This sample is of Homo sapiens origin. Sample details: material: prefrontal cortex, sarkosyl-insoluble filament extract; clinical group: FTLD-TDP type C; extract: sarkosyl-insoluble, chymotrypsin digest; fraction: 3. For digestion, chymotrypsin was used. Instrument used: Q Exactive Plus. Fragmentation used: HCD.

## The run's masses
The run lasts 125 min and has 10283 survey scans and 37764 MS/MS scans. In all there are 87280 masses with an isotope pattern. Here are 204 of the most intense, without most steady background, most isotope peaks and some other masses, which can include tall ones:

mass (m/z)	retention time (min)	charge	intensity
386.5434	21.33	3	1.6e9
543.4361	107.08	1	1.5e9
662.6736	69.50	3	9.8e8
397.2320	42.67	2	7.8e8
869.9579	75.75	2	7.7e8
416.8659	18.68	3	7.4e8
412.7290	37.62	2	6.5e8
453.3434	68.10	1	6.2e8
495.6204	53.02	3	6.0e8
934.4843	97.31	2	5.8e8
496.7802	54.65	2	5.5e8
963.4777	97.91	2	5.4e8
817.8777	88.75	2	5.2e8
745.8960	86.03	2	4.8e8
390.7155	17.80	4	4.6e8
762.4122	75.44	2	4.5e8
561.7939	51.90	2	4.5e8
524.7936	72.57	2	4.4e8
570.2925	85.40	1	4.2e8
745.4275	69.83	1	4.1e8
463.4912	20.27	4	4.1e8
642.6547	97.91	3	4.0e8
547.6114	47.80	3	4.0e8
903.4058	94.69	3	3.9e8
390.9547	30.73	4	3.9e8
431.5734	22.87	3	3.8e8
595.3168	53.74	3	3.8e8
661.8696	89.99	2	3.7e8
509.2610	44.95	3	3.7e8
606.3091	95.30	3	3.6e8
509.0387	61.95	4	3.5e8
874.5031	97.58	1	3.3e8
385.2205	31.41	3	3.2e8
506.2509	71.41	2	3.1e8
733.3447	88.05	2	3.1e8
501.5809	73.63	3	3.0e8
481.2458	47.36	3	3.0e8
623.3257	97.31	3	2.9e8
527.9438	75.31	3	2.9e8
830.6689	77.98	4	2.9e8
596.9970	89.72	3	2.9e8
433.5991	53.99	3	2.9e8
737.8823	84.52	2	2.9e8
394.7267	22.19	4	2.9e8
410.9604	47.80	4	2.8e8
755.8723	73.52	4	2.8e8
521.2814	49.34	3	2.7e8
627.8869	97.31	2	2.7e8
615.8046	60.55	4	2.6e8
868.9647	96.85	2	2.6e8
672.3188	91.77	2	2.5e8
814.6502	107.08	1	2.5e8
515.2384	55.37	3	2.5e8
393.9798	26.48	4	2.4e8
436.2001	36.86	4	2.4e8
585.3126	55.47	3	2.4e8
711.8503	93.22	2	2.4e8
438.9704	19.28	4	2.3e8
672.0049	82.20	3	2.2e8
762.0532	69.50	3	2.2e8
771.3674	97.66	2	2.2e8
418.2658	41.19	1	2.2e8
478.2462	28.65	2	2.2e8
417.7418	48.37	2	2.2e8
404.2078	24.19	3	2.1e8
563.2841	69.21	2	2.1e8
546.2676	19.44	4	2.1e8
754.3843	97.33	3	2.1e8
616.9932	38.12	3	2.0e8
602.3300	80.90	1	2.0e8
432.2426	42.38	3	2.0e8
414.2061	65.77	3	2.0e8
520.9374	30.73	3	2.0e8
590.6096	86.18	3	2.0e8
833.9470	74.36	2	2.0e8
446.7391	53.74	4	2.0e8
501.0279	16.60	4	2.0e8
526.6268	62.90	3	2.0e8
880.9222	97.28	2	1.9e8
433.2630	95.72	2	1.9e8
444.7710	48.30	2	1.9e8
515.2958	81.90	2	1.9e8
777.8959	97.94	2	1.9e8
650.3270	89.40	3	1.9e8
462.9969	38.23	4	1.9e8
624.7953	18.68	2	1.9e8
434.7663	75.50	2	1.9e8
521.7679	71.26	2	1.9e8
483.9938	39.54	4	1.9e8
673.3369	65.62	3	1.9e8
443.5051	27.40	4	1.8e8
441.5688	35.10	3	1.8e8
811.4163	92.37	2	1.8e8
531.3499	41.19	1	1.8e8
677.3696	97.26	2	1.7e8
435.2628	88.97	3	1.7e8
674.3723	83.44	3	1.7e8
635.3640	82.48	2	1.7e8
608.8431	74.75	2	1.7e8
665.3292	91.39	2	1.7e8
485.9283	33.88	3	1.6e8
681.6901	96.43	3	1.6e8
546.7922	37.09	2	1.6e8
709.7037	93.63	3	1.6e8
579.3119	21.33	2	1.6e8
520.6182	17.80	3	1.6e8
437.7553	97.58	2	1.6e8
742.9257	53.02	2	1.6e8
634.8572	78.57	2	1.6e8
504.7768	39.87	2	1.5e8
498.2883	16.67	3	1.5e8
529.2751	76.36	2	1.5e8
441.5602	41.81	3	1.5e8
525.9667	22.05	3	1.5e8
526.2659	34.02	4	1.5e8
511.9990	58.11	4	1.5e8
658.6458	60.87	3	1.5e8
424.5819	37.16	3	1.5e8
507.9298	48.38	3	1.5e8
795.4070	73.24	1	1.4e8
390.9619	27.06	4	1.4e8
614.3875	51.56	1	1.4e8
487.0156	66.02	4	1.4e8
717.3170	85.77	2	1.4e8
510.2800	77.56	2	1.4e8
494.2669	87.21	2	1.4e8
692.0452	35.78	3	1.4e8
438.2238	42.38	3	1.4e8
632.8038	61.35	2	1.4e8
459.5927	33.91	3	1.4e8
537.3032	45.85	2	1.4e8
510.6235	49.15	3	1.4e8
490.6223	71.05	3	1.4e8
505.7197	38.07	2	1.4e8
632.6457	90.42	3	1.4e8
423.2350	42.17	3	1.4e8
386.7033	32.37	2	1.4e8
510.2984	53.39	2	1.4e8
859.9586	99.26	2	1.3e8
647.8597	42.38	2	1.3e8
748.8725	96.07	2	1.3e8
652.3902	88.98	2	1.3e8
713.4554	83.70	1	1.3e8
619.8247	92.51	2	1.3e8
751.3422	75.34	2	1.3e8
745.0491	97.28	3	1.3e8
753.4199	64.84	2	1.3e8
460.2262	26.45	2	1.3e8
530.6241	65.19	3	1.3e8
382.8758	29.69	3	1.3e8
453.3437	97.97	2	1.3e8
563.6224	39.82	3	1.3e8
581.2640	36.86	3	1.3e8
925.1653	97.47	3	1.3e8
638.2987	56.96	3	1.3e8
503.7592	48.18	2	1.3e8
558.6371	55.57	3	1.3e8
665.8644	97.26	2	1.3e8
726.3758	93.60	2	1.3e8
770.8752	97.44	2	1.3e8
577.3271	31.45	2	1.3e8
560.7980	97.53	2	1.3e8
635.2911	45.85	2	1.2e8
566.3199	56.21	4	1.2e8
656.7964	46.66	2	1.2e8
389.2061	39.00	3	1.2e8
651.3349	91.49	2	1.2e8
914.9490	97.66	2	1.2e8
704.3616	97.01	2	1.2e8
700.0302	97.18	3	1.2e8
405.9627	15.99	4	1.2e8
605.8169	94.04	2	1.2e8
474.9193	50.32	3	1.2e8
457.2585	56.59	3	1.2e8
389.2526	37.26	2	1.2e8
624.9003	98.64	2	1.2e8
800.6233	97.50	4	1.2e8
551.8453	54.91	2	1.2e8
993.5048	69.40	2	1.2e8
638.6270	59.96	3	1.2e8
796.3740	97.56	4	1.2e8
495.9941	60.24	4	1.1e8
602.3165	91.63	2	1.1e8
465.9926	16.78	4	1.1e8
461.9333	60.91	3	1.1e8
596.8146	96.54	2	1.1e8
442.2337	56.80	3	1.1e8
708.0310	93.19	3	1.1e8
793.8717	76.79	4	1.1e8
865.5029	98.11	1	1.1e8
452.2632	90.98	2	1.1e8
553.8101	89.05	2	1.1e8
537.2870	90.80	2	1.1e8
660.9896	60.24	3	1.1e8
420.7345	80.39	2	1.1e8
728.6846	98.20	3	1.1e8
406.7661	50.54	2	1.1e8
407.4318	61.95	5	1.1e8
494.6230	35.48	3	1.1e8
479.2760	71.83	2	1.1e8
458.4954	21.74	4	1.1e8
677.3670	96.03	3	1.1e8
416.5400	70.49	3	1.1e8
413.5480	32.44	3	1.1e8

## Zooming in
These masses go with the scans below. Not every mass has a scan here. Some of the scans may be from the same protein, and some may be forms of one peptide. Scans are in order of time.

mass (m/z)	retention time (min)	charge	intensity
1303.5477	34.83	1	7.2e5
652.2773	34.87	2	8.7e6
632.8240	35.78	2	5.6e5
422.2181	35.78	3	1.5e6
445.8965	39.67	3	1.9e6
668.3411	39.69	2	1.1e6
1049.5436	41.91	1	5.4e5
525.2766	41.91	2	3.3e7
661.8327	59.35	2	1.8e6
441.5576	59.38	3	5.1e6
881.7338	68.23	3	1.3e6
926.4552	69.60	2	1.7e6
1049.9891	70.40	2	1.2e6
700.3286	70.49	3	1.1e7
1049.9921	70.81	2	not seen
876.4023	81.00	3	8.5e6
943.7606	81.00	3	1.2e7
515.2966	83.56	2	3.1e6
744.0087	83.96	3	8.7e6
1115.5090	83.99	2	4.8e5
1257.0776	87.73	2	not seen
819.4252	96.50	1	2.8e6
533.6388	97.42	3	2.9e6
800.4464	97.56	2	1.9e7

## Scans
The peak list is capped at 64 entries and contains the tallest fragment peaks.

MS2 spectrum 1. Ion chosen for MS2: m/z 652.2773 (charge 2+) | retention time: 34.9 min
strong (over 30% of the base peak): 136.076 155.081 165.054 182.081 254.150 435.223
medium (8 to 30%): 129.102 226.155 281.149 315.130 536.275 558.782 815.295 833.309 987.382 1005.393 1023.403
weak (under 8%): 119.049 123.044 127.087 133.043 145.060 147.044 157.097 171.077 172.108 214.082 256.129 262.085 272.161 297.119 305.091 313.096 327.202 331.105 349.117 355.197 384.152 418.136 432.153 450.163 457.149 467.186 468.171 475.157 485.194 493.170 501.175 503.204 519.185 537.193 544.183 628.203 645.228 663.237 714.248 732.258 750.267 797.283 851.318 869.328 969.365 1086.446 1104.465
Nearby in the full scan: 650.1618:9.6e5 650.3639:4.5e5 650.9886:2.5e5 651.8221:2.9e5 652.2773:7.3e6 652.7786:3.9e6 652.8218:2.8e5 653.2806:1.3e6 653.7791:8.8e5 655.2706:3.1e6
What each peak is:
- 182.081: y1+
- 435.223: y4+
- 136.076: Imm-Y
- 254.150: PGV internal
- 155.081: PG internal
- 281.149: y2+
- 1023.403: b11+
- 129.102: GV-CO internal
- 315.130: b4-H2O+
- 1005.393: b11-H2O+
- 536.275: y5+
- 1104.465: b12-H2O+
- 851.318: b9-H2O+
- 475.157: b5-H2O+
- 331.105: STC[Carbamidomethyl]-H2O internal
- 214.082: b3-H2O+
- 869.328: b9+
- 349.117: STC[Carbamidomethyl] internal
- 663.237: b7-H2O+
- 133.043: Imm-C(cam)
- 256.129: TPG internal
- 493.170: b5+
- 450.163: TC[Carbamidomethyl]ST internal
- 355.197: TPGV internal
- 127.087: PG-CO internal
- 157.097: GV internal
- 262.085: TC[Carbamidomethyl] internal
- 145.060: b2+
- 750.267: b8-H2O+
Peptide call: GSSTC[Carbamidomethyl]STSTPGVY [0.99]

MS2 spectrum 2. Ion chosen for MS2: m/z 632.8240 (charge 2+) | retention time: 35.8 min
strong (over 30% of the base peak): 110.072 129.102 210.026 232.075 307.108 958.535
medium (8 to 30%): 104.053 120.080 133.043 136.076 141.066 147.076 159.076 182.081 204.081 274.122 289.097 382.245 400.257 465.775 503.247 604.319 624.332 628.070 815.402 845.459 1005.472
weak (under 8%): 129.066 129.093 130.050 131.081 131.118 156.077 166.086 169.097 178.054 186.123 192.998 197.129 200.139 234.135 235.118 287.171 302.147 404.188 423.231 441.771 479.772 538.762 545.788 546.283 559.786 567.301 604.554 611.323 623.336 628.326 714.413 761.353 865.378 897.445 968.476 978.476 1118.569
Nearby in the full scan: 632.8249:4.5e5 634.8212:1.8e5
What each peak is:
- 307.108: y3+
- 958.535: b9+
- 133.043: Imm-C(cam)
- 147.076: y2+
- 845.459: b8+
- 400.257: b4+
- 604.319: y11++
- 289.097: y3-H2O+
- 104.053: Imm-M
- 382.245: b4-H2O+
- 159.076: b2+
- 141.066: b2-H2O+
- 865.378: y8+
- 479.772: b9++
- 978.476: y9+
- 1118.569: b10+
- 287.171: b3+
- 714.413: b7+
- 131.081: a2+
- 423.231: b8++
- 559.786: b10++
- 129.066: y2-H2O+
Peptide call: GTKIKDAMIC[Carbamidomethyl]AG [0.99]

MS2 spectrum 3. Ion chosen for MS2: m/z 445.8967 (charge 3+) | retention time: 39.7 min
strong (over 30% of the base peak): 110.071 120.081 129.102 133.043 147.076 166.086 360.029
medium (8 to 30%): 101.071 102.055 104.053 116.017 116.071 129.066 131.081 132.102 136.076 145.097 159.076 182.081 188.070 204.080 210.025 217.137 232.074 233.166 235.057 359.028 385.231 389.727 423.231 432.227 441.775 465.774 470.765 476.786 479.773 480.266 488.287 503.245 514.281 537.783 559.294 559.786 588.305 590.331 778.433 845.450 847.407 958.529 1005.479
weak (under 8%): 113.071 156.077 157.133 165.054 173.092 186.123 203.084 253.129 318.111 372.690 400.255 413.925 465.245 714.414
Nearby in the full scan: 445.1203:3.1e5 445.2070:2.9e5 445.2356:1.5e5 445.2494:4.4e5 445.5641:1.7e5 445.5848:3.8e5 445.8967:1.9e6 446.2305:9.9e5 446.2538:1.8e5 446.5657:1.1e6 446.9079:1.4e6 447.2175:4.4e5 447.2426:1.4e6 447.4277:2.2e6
Against scan 2, the neutral mass is about 71.03 Da heavier. The peaks in common include scan 2's b2+, b4+, b7+, b8+, b8++, b9+, b9++ and b10++.
What each peak is:
- 147.076: y2+
- 133.043: Imm-C(cam)
- 479.773: b9++
- 845.450: b8+
- 129.066: y2-H2O+
- 159.076: b2+
- 423.231: b8++
- 104.053: Imm-M
- 470.765: b9-H2O++
- 559.786: b10++
- 131.081: a2+
- 958.529: b9+
- 400.255: b4+
- 318.111: DAM internal
- 714.414: b7+
Peptide call: GTKIKDAMIC[Carbamidomethyl]AGA [0.99]

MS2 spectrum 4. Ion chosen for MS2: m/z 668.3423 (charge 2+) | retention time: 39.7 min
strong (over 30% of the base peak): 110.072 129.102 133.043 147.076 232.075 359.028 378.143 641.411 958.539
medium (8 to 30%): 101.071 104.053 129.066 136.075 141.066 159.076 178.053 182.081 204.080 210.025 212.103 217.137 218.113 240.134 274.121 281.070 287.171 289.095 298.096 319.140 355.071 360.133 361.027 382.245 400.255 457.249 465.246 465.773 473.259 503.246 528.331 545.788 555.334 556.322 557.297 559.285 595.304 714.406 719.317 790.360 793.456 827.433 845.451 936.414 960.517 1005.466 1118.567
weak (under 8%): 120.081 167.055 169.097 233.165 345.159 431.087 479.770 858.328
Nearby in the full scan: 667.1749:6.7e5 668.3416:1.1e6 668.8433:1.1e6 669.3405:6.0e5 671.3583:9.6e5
The same neutral mass as scan 3, in a different charge state and at about the same time. Shared peaks include scan 3's b2+, b4+, b7+, b8+, b9+, b9++ and y2+.
What each peak is:
- 958.539: b9+
- 378.143: y4+
- 147.076: y2+
- 133.043: Imm-C(cam)
- 400.255: b4+
- 218.113: y3+
- 129.066: y2-H2O+
- 845.451: b8+
- 289.095: C[Carbamidomethyl]AG internal
- 1118.567: b10+
- 595.304: b11++
- 382.245: b4-H2O+
- 159.076: b2+
- 104.053: Imm-M
- 714.406: b7+
- 360.133: y4-H2O+
- 287.171: b3+
- 827.433: b8-H2O+
- 141.066: b2-H2O+
- 345.159: IC[Carbamidomethyl]A internal
- 479.770: b9++
Peptide call: GTKIKDAMIC[Carbamidomethyl]AGA [0.99]

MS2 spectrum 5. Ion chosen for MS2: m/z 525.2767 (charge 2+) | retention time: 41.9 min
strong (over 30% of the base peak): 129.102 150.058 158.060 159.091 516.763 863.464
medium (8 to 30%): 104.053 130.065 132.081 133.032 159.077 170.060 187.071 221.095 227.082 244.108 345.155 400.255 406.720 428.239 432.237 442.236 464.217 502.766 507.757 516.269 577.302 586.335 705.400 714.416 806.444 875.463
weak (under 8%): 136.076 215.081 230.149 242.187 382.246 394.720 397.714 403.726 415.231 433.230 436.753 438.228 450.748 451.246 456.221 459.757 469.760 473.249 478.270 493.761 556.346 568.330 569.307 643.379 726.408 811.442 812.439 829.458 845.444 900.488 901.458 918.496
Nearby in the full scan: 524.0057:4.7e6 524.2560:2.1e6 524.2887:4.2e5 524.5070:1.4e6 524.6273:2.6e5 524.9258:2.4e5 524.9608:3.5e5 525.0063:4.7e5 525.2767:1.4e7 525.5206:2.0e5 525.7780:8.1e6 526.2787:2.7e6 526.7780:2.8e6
What each peak is:
- 159.091: Imm-W
- 150.058: y1+
- 516.763: prec-NH3++
- 863.464: y8+
- 442.236: b8-NH3++
- 464.217: y4+
- 577.302: y5+
- 221.095: y2+
- 104.053: Imm-M
- 244.108: b2+
- 516.269: prec-H2O++
- 432.237: y8++
- 806.444: y7+
- 586.335: b5+
- 406.720: b7-NH3++
- 159.077: GT internal
- 705.400: y6+
- 187.071: DA internal
- 400.255: GTKI internal
- 345.155: b3+
- 569.307: b5-NH3+
- 230.149: TK internal
- 451.246: b8++ isotope
- 456.221: b4-NH3+
- 812.439: b7-NH3+
- 403.726: y7++
- 900.488: b8+
- 568.330: b5-H2O+
- 829.458: b7+
- 450.748: b8++
- 394.720: y7-H2O++
- 242.187: KI internal
- 415.231: b7++
- 473.249: b4+
- 811.442: b7-H2O+
Peptide call: WGTKIKDAM [0.99]

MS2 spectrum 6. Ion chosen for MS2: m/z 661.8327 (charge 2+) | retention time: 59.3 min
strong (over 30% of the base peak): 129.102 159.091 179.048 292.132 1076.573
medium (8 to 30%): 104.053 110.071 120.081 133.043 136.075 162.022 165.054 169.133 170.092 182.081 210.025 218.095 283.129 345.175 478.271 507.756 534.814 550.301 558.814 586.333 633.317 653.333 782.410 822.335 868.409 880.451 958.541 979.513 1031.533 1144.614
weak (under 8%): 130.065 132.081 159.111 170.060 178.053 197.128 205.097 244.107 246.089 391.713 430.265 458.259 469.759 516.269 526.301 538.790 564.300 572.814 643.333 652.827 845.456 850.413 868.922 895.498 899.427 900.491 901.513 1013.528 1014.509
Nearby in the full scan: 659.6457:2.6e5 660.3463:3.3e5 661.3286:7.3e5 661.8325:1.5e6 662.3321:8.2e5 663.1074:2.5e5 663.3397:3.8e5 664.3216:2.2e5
Relative to scan 5, this peptide measures about 273.11 Da heavier. Recurring here: that scan's b2+, b5+ and b8+. Moved by the same mass: scan 5's y5+ to 850.413 (y7+ here).
What each peak is:
- 179.048: y1+
- 292.132: y2+
- 159.091: Imm-W
- 1031.533: b9+
- 507.756: b9-NH3++
- 1144.614: b10+
- 133.043: Imm-C(cam)
- 586.333: b5+
- 104.053: Imm-M
- 653.333: prec-H2O++ isotope
- 564.300: b10-NH3++
- 572.814: b10++
- 1014.509: b9-NH3+
- 244.107: b2+
- 900.491: b8+
- 850.413: y7+
- 516.269: b9++
- 652.827: prec-H2O++
- 1013.528: b9-H2O+
Peptide call: WGTKIKDAMIC[Carbamidomethyl] [0.99]

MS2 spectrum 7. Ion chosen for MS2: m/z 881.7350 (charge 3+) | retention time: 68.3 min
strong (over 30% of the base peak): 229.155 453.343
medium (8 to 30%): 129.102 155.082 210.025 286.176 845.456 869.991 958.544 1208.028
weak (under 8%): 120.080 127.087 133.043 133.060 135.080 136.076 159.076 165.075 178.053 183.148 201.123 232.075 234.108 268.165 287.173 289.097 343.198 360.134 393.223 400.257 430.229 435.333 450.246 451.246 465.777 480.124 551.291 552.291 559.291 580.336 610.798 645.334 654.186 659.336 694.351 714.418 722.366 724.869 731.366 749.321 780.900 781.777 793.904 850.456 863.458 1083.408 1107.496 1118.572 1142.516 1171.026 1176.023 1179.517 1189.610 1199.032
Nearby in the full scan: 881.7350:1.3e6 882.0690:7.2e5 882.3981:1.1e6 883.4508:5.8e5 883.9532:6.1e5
Compared with scan 4, this peptide measures about 1307.51 Da heavier. Recurring here: that scan's b2+, b3+, b4+, b7+, b8+, b9+ and b10+.
What each peak is:
- 229.155: y2+
- 286.176: y3+
- 1208.028: b25++
- 155.082: GP internal
- 958.544: b9+
- 845.456: b8+
- 780.900: b16++
- 127.087: GP-CO internal
- 659.336: b13++
- 133.043: Imm-C(cam)
- 1083.408: y11+
- 268.165: y3-H2O+
- 1199.032: b25-H2O++
- 400.257: b4+
- 430.229: y5+
- 1118.572: b10+
- 731.366: b15++
- 1179.517: b24++
- 1107.496: b22++
- 1189.610: b11+
- 749.321: y8+
- 714.418: b7+
- 232.075: C[Carbamidomethyl]A internal
- 287.173: b3+
- 722.366: b15-H2O++
- 360.134: C[Carbamidomethyl]AGA internal
- 343.198: y4+
- 694.351: b14-NH3++
- 159.076: b2+
- 289.097: C[Carbamidomethyl]AG internal
- 480.124: C[Carbamidomethyl]M[Oxidation]GD internal
Peptide call: GTKIKDAMIC[Carbamidomethyl]AGASGVSSC[Carbamidomethyl]M[Oxidation]GDSGGPL [0.99]

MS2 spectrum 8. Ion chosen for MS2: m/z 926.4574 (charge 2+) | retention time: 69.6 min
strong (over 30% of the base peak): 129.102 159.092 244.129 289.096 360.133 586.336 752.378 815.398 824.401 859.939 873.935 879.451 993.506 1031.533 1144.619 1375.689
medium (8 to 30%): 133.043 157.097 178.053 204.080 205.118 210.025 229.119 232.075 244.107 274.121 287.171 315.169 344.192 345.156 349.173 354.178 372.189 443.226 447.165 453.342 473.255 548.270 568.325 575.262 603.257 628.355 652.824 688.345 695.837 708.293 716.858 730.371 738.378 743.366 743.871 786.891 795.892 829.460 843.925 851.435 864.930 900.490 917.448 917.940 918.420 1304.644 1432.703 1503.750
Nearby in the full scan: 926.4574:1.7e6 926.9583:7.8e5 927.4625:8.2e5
Relative to scan 6, this peptide measures about 529.25 Da heavier. The peaks in common include scan 6's b2+, b5+, b8+, b9+ and b10+. Moved by the same mass: that scan's y1+ to 708.293 (y8+ here).
What each peak is:
- 1144.619: b10+
- 824.401: b16++
- 129.102: GV-CO internal
- 873.935: b17++
- 752.378: b14++
- 1031.533: b9+
- 159.092: Imm-W
- 586.336: b5+
- 815.398: b16-H2O++
- 244.129: y3-H2O+
- 360.133: C[Carbamidomethyl]AGA internal
- 289.096: C[Carbamidomethyl]AG internal
- 1375.689: b12+
- 716.858: b13++
- 795.892: b15++
- 1304.644: b11+
- 688.345: b12++
- 345.156: b3+
- 708.293: y8+
- 232.075: C[Carbamidomethyl]A internal
- 900.490: b8+
- 1503.750: b14+
- 917.940: prec-NH3++
- 786.891: b15-H2O++
- 133.043: Imm-C(cam)
- 1432.703: b13+
- 743.871: b14-NH3++
- 917.448: prec-H2O++
- 548.270: y7+
- 473.255: b4+
- 829.460: b7+
- 244.107: b2+
- 274.121: IC[Carbamidomethyl] internal
- 205.118: y2+
- 204.080: C[Carbamidomethyl]A-CO internal
- 568.325: b5-H2O+
- 864.930: b17-H2O++
- 652.824: b11++
- 743.366: b14-H2O++
- 157.097: GV internal
- 349.173: y4+
- 287.171: GTK internal
Peptide call: WGTKIKDAMIC[Carbamidomethyl]AGASGVS [0.99]

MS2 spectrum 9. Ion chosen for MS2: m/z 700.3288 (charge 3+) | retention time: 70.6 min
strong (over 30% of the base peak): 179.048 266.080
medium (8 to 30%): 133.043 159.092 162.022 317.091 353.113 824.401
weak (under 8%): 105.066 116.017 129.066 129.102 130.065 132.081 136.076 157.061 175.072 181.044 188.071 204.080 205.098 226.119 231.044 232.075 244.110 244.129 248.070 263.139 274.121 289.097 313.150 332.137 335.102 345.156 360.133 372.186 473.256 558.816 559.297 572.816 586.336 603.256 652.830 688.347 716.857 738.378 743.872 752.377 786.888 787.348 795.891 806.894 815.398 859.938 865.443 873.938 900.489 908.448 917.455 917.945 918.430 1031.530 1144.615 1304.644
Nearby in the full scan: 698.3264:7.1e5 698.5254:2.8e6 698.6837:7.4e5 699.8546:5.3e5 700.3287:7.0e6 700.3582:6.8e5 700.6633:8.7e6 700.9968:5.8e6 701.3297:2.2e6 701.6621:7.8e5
Relative to scan 8, the neutral mass is about 247.06 Da heavier. The peaks in common include that scan's b11+, b11++, b12++, b13++, b14++, b15++, b16++ and b17++.
What each peak is:
- 179.048: y1+
- 266.080: y2+
- 353.113: y3+
- 133.043: Imm-C(cam)
- 824.401: b16++
- 159.092: Imm-W
- 815.398: b16-H2O++
- 248.070: y2-H2O+
- 289.097: C[Carbamidomethyl]AG internal
- 335.102: y3-H2O+
- 752.377: b14++
- 1144.615: b10+
- 360.133: C[Carbamidomethyl]AGA internal
- 716.857: b13++
- 232.075: C[Carbamidomethyl]A internal
- 873.938: b17++
- 345.156: b3+
- 1031.530: b9+
- 586.336: b5+
- 795.891: b15++
- 204.080: C[Carbamidomethyl]A-CO internal
- 175.072: SS internal
- 274.121: IC[Carbamidomethyl] internal
- 244.129: KD internal
- 688.347: b12++
- 786.888: b15-H2O++
- 908.448: b18-H2O++
- 1304.644: b11+
- 900.489: b8+
- 129.066: AG internal
- 652.830: b11++
- 244.110: b2+
- 157.061: SS-H2O internal
- 917.455: b18++
- 473.256: b4+
- 572.816: b10++
- 743.872: b14-NH3++
Peptide call: WGTKIKDAMIC[Carbamidomethyl]AGASGVSSC[Carbamidomethyl] [0.99]

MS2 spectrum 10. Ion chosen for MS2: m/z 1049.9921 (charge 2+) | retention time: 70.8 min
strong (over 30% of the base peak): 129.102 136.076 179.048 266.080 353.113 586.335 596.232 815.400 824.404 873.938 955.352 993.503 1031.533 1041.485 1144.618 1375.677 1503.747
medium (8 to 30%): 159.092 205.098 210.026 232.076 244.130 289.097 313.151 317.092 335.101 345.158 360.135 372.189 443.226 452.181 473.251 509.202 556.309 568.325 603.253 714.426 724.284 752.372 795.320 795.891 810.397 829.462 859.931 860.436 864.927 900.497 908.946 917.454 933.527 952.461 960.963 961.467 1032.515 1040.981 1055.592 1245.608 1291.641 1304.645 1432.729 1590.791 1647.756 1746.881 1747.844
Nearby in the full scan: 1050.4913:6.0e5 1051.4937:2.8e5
Same neutral mass as scan 9, in a different charge state and at about the same time. Recurring here: scan 9's b14++, b15++, b16++, b17++, b18++, y1+, y2+ and y3+.
What each peak is:
- 179.048: y1+
- 353.113: y3+
- 1144.618: b10+
- 266.080: y2+
- 873.938: b17++
- 1031.533: b9+
- 1503.747: b14+
- 596.232: y6+
- 824.404: b16++
- 586.335: b5+
- 1375.677: b12+
- 955.352: y10+
- 1041.485: prec-NH3++
- 815.400: b16-H2O++
- 917.454: b18++
- 1304.645: b11+
- 900.497: b8+
- 795.891: b15++
- 724.284: y8+
- 829.462: b7+
- 1040.981: prec-H2O++
- 795.320: y9+
- 509.202: y5+
- 1746.881: b17+
- 1590.791: b15+
- 345.158: b3+
- 1432.729: b13+
- 335.101: y3-H2O+
- 752.372: b14++
- 961.467: b19++ isotope
- 232.076: C[Carbamidomethyl]A internal
- 159.092: Imm-W
- 473.251: b4+
- 289.097: C[Carbamidomethyl]AG internal
- 864.927: b17-H2O++
- 568.325: b5-H2O+
- 244.130: KD internal
- 452.181: y4+
- 960.963: b19++
- 360.135: C[Carbamidomethyl]AGA internal
- 952.461: b19-NH3++
- 908.946: b18-NH3++
- 714.426: b6+
Peptide call: WGTKIKDAMIC[Carbamidomethyl]AGASGVSSC[Carbamidomethyl] [0.99]

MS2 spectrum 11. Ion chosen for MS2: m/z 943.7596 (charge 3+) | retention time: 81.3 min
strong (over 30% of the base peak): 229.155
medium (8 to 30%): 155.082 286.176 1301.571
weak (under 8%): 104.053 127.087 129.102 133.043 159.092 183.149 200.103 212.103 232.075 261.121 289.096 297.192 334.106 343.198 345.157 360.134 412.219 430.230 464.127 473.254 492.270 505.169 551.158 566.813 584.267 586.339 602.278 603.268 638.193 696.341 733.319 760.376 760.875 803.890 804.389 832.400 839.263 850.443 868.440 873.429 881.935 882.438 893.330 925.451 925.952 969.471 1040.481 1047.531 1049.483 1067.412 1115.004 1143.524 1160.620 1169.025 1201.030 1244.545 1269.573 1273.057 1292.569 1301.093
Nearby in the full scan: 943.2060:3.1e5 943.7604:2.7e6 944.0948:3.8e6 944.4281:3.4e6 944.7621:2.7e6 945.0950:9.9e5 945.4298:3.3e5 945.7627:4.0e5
Relative to scan 7, the neutral mass is about 186.07 Da heavier. Recurring here: scan 7's y2+, y3+, y4+ and y5+. Shifted by that mass: that scan's b2+ to 345.157 (b3+ here), b3+ to 473.254 (b4+ here), b4+ to 586.339 (b5+ here).
What each peak is:
- 229.155: y2+
- 286.176: y3+
- 155.082: GP internal
- 882.438: b17++ isotope
- 127.087: GP-CO internal
- 159.092: Imm-W
- 881.935: b17++
- 430.230: y5+
- 343.198: y4+
- 602.278: y7+
- 733.319: y8+
- 212.103: GGP internal
- 133.043: Imm-C(cam)
- 832.400: b16++
- 925.952: b18++ isotope
- 586.339: b5+
- 804.389: b15++ isotope
- 760.875: b14++ isotope
- 760.376: b14++
- 345.157: b3+
- 200.103: AGA internal
- 1067.412: y11+
- 464.127: C[Carbamidomethyl]MGD internal
- 803.890: b15++
- 289.096: C[Carbamidomethyl]AG internal
- 1160.620: b10+
- 696.341: b12++
- 925.451: b18++
- 473.254: b4+
- 584.267: y7-H2O+
- 334.106: DAM[Oxidation] internal
- 232.075: C[Carbamidomethyl]A internal
- 360.134: C[Carbamidomethyl]AGA internal
- 1047.531: b9+
- 873.429: b17-NH3++
- 412.219: y5-H2O+
- 104.053: Imm-M
Peptide call: WGTKIKDAM[Oxidation]IC[Carbamidomethyl]AGASGVSSC[Carbamidomethyl]MGDSGGPL [0.99]

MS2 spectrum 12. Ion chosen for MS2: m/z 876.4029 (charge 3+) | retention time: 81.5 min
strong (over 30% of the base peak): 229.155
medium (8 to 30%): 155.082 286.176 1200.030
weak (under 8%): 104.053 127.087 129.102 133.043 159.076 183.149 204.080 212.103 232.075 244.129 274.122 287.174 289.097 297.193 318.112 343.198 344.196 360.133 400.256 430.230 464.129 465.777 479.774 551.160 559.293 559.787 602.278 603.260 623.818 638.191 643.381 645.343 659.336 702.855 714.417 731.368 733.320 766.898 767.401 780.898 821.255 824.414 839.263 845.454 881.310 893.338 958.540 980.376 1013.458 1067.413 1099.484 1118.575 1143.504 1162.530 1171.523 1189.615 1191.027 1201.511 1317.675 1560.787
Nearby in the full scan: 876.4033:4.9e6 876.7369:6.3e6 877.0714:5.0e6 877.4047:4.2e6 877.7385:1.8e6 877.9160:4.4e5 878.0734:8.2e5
Compared with scan 7, the neutral mass is about 16.00 Da lighter. Recurring here: that scan's b11+, b13++, b15++, b16++, y2+, y3+, y4+ and y5+. Shifted by that mass, divided by the ion's charge: scan 7's b22++ to 1099.484, b24++ to 1171.523, b25++ to 1200.030, y8+ to 733.320, y11+ to 1067.413.
What each peak is:
- 229.155: y2+
- 286.176: y3+
- 155.082: GP internal
- 1200.030: b25++
- 958.540: b9+
- 127.087: GP-CO internal
- 845.454: b8+
- 133.043: Imm-C(cam)
- 400.256: b4+
- 430.230: y5+
- 780.898: b16++
- 343.198: y4+
- 289.097: C[Carbamidomethyl]AG internal
- 602.278: y7+
- 244.129: KD internal
- 287.174: b3+
- 104.053: Imm-M
- 733.320: y8+
- 360.133: C[Carbamidomethyl]AGA internal
- 659.336: b13++
- 232.075: C[Carbamidomethyl]A internal
- 212.103: GGP internal
- 1191.027: b25-H2O++
- 1099.484: b22++
- 1067.413: y11+
- 623.818: b12++
- 1317.675: b13+
- 464.129: C[Carbamidomethyl]MGD internal
- 1118.575: b10+
- 204.080: C[Carbamidomethyl]A-CO internal
- 1189.615: b11+
- 159.076: b2+
- 714.417: b7+
- 318.112: DAM internal
- 479.774: b9++
- 1171.523: b24++
- 893.338: y9+
- 731.368: b15++
- 274.122: IC[Carbamidomethyl] internal
- 824.414: b17++
- 1560.787: b16+
- 559.787: b10++
- 702.855: b14++
- 1013.458: b20++
- 980.376: y10+
- 643.381: b6+
Peptide call: GTKIKDAMIC[Carbamidomethyl]AGASGVSSC[Carbamidomethyl]MGDSGGPL [0.99]

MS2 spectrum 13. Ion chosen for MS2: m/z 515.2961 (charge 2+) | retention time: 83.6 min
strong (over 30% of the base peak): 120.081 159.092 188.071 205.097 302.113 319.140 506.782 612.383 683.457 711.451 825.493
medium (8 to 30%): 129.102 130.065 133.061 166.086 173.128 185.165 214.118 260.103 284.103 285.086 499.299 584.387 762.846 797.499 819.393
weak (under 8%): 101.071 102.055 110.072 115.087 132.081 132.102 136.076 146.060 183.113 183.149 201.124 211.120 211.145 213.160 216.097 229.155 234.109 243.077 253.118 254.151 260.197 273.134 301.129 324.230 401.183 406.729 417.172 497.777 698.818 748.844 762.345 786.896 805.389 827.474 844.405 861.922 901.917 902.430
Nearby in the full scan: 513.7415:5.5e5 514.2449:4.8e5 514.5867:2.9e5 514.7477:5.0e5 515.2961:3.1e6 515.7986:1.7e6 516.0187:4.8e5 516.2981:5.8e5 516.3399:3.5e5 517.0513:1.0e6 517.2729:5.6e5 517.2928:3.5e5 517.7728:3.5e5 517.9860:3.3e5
What each peak is:
- 612.383: b6+
- 711.451: b7+
- 825.493: b8+
- 506.782: prec-NH3++
- 683.457: a7+
- 159.092: Imm-W
- 205.097: y1+
- 302.113: y2-NH3+
- 319.140: y2+
- 499.299: b5+
- 584.387: a6+
- 173.128: VT-CO internal
- 797.499: a8+
- 185.165: LV-CO internal
- 214.118: VN internal
- 201.124: VT internal
- 301.129: y2-H2O+
- 183.113: VT-H2O internal
- 211.120: b2-NH3+
- 401.183: y3-NH3+
- 213.160: LV internal
Peptide call: ARVTALVNW [0.99]

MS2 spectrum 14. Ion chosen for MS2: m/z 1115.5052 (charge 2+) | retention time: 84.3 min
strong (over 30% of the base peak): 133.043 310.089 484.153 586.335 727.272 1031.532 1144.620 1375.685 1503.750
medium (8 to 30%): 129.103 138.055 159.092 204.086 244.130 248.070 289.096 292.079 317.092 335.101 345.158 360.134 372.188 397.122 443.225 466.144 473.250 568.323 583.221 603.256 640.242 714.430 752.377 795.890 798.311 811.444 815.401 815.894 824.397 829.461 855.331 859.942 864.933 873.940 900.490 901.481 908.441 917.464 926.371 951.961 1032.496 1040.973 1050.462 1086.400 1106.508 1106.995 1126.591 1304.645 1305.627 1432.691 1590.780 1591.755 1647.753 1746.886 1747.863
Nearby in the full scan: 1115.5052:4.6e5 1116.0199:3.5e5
Against scan 10, the neutral mass is about 131.03 Da heavier. The peaks in common include scan 10's b14+, b14++, b15+, b15++, b16++, b17+, b17++ and b18++. Shifted by that mass: scan 10's y4+ to 583.221 (y5+ here), y5+ to 640.242 (y6+ here), y6+ to 727.272 (y7+ here), y10+ to 1086.400 (y11+ here).
What each peak is:
- 310.089: y2+
- 1144.620: b10+
- 1031.532: b9+
- 484.153: y4+
- 133.043: Imm-C(cam)
- 727.272: y7+
- 1503.750: b14+
- 1375.685: b12+
- 586.335: b5+
- 824.397: b16++
- 1106.508: prec-H2O++
- 248.070: SC[Carbamidomethyl] internal
- 1746.886: b17+
- 397.122: y3+
- 1086.400: y11+
- 1106.995: prec-NH3++
- 873.940: b17++
- 1304.645: b11+
- 917.464: b18++
- 855.331: y9+
- 829.461: b7+
- 640.242: y6+
- 1590.780: b15+
- 335.101: SSC[Carbamidomethyl] internal
- 1432.691: b13+
- 900.490: b8+
- 473.250: b4+
- 714.430: b6+
- 292.079: y2-H2O+
- 568.323: b5-H2O+
- 317.092: SSC[Carbamidomethyl]-H2O internal
- 466.144: y4-H2O+
- 815.894: b16-NH3++
- 926.371: y10+
- 345.158: b3+
- 795.890: b15++
- 752.377: b14++
- 811.444: b7-H2O+
- 360.134: C[Carbamidomethyl]AGA internal
- 908.441: b18-H2O++
- 864.933: b17-H2O++
- 798.311: y8+
- 244.130: KD internal
- 1040.973: b20++
- 159.092: Imm-W
- 583.221: y5+
- 951.961: b19-H2O++
- 815.401: b16-H2O++
- 1126.591: b10-H2O+
- 289.096: C[Carbamidomethyl]AG internal
Peptide call: WGTKIKDAMIC[Carbamidomethyl]AGASGVSSC[Carbamidomethyl]M [0.98]

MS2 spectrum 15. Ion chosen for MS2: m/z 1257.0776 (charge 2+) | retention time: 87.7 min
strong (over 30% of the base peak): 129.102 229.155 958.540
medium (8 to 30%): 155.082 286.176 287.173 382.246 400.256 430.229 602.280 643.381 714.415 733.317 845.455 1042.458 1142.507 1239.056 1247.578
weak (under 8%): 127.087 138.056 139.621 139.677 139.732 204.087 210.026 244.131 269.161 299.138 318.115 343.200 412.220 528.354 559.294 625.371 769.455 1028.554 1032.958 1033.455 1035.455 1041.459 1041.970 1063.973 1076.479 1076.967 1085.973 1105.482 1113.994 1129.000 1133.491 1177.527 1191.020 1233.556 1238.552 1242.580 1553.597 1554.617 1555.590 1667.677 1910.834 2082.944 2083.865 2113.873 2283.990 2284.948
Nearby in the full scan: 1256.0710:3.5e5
Against scan 12, this peptide measures about 114.05 Da lighter. The peaks in common include that scan's b8+, b9+, y2+, y3+, y4+, y5+, y7+ and y8+. Moved by the same mass, divided by the ion's charge: scan 12's b22++ to 1042.458.
What each peak is:
- 229.155: y2+
- 958.540: b9+
- 400.256: b4+
- 286.176: y3+
- 845.455: b8+
- 430.229: y5+
- 287.173: b3+
- 714.415: b7+
- 602.280: y7+
- 382.246: b4-H2O+
- 1042.458: b22++
- 733.317: y8+
- 155.082: GP internal
- 643.381: b6+
- 625.371: b6-H2O+
- 269.161: b3-H2O+
- 528.354: b5+
- 1085.973: b23++
- 1113.994: y24++
- 127.087: GP-CO internal
- 343.200: y4+
- 1076.967: b23-H2O++
- 1105.482: b24-H2O++
- 1033.455: b22-H2O++
- 318.115: DAM internal
- 412.220: y5-H2O+
- 2113.873: y23+
- 244.131: KD internal
Peptide call: GTKIKDAMICAGASGVSSCMGDSGGPL [0.99]

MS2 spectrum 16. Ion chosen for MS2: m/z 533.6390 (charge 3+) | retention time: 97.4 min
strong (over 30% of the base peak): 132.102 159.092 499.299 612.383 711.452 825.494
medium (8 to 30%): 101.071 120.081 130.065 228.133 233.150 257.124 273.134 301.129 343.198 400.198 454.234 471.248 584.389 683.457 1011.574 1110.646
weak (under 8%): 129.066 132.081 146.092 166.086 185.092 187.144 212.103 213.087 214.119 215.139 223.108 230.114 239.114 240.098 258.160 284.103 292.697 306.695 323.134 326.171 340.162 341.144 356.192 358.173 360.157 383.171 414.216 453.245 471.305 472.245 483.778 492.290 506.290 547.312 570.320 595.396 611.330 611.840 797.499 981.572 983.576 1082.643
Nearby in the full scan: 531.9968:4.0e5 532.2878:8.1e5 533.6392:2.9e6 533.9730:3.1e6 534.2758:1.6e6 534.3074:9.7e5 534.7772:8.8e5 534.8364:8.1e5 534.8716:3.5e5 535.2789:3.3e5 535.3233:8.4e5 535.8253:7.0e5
Compared with scan 13, this peptide measures about 569.32 Da heavier. Recurring here: that scan's b5+, b6+, b7+ and b8+.
What each peak is:
- 612.383: b6+
- 159.092: Imm-W
- 825.494: b8+
- 711.452: b7+
- 499.299: b5+
- 132.102: y1+
- 233.150: y2+
- 584.389: a6+
- 101.071: Imm-Q
- 683.457: a7+
- 301.129: NW internal
- 400.198: VNW internal
- 257.124: QQ internal
- 273.134: NW-CO internal
- 1011.574: b9+
- 343.198: y3-H2O+
- 1110.646: b10+
- 228.133: VQ internal
- 212.103: QT-H2O internal
- 506.290: b9++
- 340.162: QQT-H2O internal
- 356.192: VQQ internal
- 214.119: VN internal
- 983.576: a9+
- 1082.643: a10+
- 215.139: y2-H2O+
- 230.114: QT internal
- 570.320: y5-H2O+
- 547.312: b10-NH3++
- 797.499: a8+
- 472.245: y4-NH3+
- 358.173: QQT internal
- 306.695: b6++
- 414.216: WVQ internal
- 471.305: a5+
Peptide call: ARVTALVNWVQQTL [0.99]

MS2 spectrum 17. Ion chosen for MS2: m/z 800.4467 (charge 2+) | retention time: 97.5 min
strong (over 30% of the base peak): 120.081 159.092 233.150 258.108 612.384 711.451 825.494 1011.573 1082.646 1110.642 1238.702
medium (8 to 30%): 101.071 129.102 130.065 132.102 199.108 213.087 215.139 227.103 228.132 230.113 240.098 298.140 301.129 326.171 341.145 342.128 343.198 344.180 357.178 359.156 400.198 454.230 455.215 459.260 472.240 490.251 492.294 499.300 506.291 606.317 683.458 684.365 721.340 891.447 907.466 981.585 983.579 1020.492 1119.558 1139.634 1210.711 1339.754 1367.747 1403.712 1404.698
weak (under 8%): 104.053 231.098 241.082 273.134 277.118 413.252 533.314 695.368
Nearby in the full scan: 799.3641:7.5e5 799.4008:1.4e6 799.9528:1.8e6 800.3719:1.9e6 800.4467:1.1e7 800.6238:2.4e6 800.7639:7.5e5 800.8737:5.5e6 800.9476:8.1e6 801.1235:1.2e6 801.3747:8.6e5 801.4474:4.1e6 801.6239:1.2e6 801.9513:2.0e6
Relative to scan 16, this peptide measures about 0.98 Da heavier. Recurring here: that scan's b6+, b7+, b8+, b9+, b9++, b10+, y1+ and y2+.
What each peak is:
- 1110.642: b10+
- 825.494: b8+
- 159.092: Imm-W
- 1011.573: b9+
- 711.451: b7+
- 233.150: y2+
- 1082.646: a10+
- 1238.702: b11+
- 258.108: QQ[Deamidated] internal
- 612.384: b6+
- 472.240: y4-H2O+
- 132.102: y1+
- 983.579: a9+
- 1367.747: b12+
- 506.291: b9++
- 341.145: QQ[Deamidated]T-H2O internal
- 228.132: VQ internal
- 683.458: a7+
- 101.071: Imm-Q
- 213.087: Q[Deamidated]T-H2O internal
- 1210.711: a11+
- 359.156: QQ[Deamidated]T internal
- 400.198: VNW internal
- 344.180: y3-H2O+
- 490.251: y4+
- 301.129: NW internal
- 230.113: QQ[Deamidated]-CO internal
- 499.300: b5+
- 1339.754: a12+
- 357.178: VQQ[Deamidated] internal
- 215.139: y2-H2O+
- 273.134: NW-CO internal
- 413.252: b8++
- 231.098: Q[Deamidated]T internal
Peptide call: ARVTALVNWVQQ[Deamidated]TL [0.95]; alternatively ARVTALVNWVQ[Deamidated]QTL [0.05]

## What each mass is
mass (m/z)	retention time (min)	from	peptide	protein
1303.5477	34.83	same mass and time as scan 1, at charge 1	GSSTC[Carbamidomethyl]STSTPGVY	Chymotrypsinogen A (P00766) of Bos taurus, a contaminant
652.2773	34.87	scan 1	GSSTC[Carbamidomethyl]STSTPGVY	Chymotrypsinogen A (P00766) of Bos taurus, a contaminant
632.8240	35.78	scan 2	GTKIKDAMIC[Carbamidomethyl]AG	Chymotrypsinogen A (P00766) of Bos taurus, a contaminant
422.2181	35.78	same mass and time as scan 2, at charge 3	GTKIKDAMIC[Carbamidomethyl]AG	Chymotrypsinogen A (P00766) of Bos taurus, a contaminant
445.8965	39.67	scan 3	GTKIKDAMIC[Carbamidomethyl]AGA	Chymotrypsinogen A (P00766) of Bos taurus, a contaminant
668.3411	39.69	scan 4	GTKIKDAMIC[Carbamidomethyl]AGA	Chymotrypsinogen A (P00766) of Bos taurus, a contaminant
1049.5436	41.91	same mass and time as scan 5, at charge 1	WGTKIKDAM	Chymotrypsinogen A (P00766) of Bos taurus, a contaminant
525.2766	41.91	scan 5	WGTKIKDAM	Chymotrypsinogen A (P00766) of Bos taurus, a contaminant
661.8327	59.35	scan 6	WGTKIKDAMIC[Carbamidomethyl]	Chymotrypsinogen A (P00766) of Bos taurus, a contaminant
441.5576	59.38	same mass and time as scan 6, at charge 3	WGTKIKDAMIC[Carbamidomethyl]	Chymotrypsinogen A (P00766) of Bos taurus, a contaminant
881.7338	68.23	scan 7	GTKIKDAMIC[Carbamidomethyl]AGASGVSSC[Carbamidomethyl]M[Oxidation]GDSGGPL	Chymotrypsinogen A (P00766) of Bos taurus, a contaminant
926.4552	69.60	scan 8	WGTKIKDAMIC[Carbamidomethyl]AGASGVS	Chymotrypsinogen A (P00766) of Bos taurus, a contaminant
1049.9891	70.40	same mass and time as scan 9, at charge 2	WGTKIKDAMIC[Carbamidomethyl]AGASGVSSC[Carbamidomethyl]	Chymotrypsinogen A (P00766) of Bos taurus, a contaminant
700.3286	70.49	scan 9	WGTKIKDAMIC[Carbamidomethyl]AGASGVSSC[Carbamidomethyl]	Chymotrypsinogen A (P00766) of Bos taurus, a contaminant
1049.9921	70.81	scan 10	WGTKIKDAMIC[Carbamidomethyl]AGASGVSSC[Carbamidomethyl]	Chymotrypsinogen A (P00766) of Bos taurus, a contaminant
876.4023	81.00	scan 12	GTKIKDAMIC[Carbamidomethyl]AGASGVSSC[Carbamidomethyl]MGDSGGPL	Chymotrypsinogen A (P00766) of Bos taurus, a contaminant
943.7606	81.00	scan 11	WGTKIKDAM[Oxidation]IC[Carbamidomethyl]AGASGVSSC[Carbamidomethyl]MGDSGGPL	Chymotrypsinogen A (P00766) of Bos taurus, a contaminant
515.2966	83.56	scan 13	ARVTALVNW	Chymotrypsinogen A (P00766) of Bos taurus, a contaminant
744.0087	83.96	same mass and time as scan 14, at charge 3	WGTKIKDAMIC[Carbamidomethyl]AGASGVSSC[Carbamidomethyl]M	Chymotrypsinogen A (P00766) of Bos taurus, a contaminant
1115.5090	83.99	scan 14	WGTKIKDAMIC[Carbamidomethyl]AGASGVSSC[Carbamidomethyl]M	Chymotrypsinogen A (P00766) of Bos taurus, a contaminant
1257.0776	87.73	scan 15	GTKIKDAMICAGASGVSSCMGDSGGPL	Chymotrypsinogen A (P00766) of Bos taurus, a contaminant
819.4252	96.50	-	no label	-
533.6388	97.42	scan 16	ARVTALVNWVQQTL	Chymotrypsinogen A (P00766) of Bos taurus, a contaminant
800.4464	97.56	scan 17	ARVTALVNWVQQ[Deamidated]TL (site uncertain)	Chymotrypsinogen A (P00766) of Bos taurus, a contaminant

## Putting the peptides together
- Scans 1, 2, 3, 4, 5, 6, 7, 8, 9, 10, 11, 12, 13, 14, 15, 16 and 17: 12 peptides of Chymotrypsinogen A (P00766, Bos taurus), a common contaminant. These scans cover residues 172-199 and 216-242 of its 245 residues.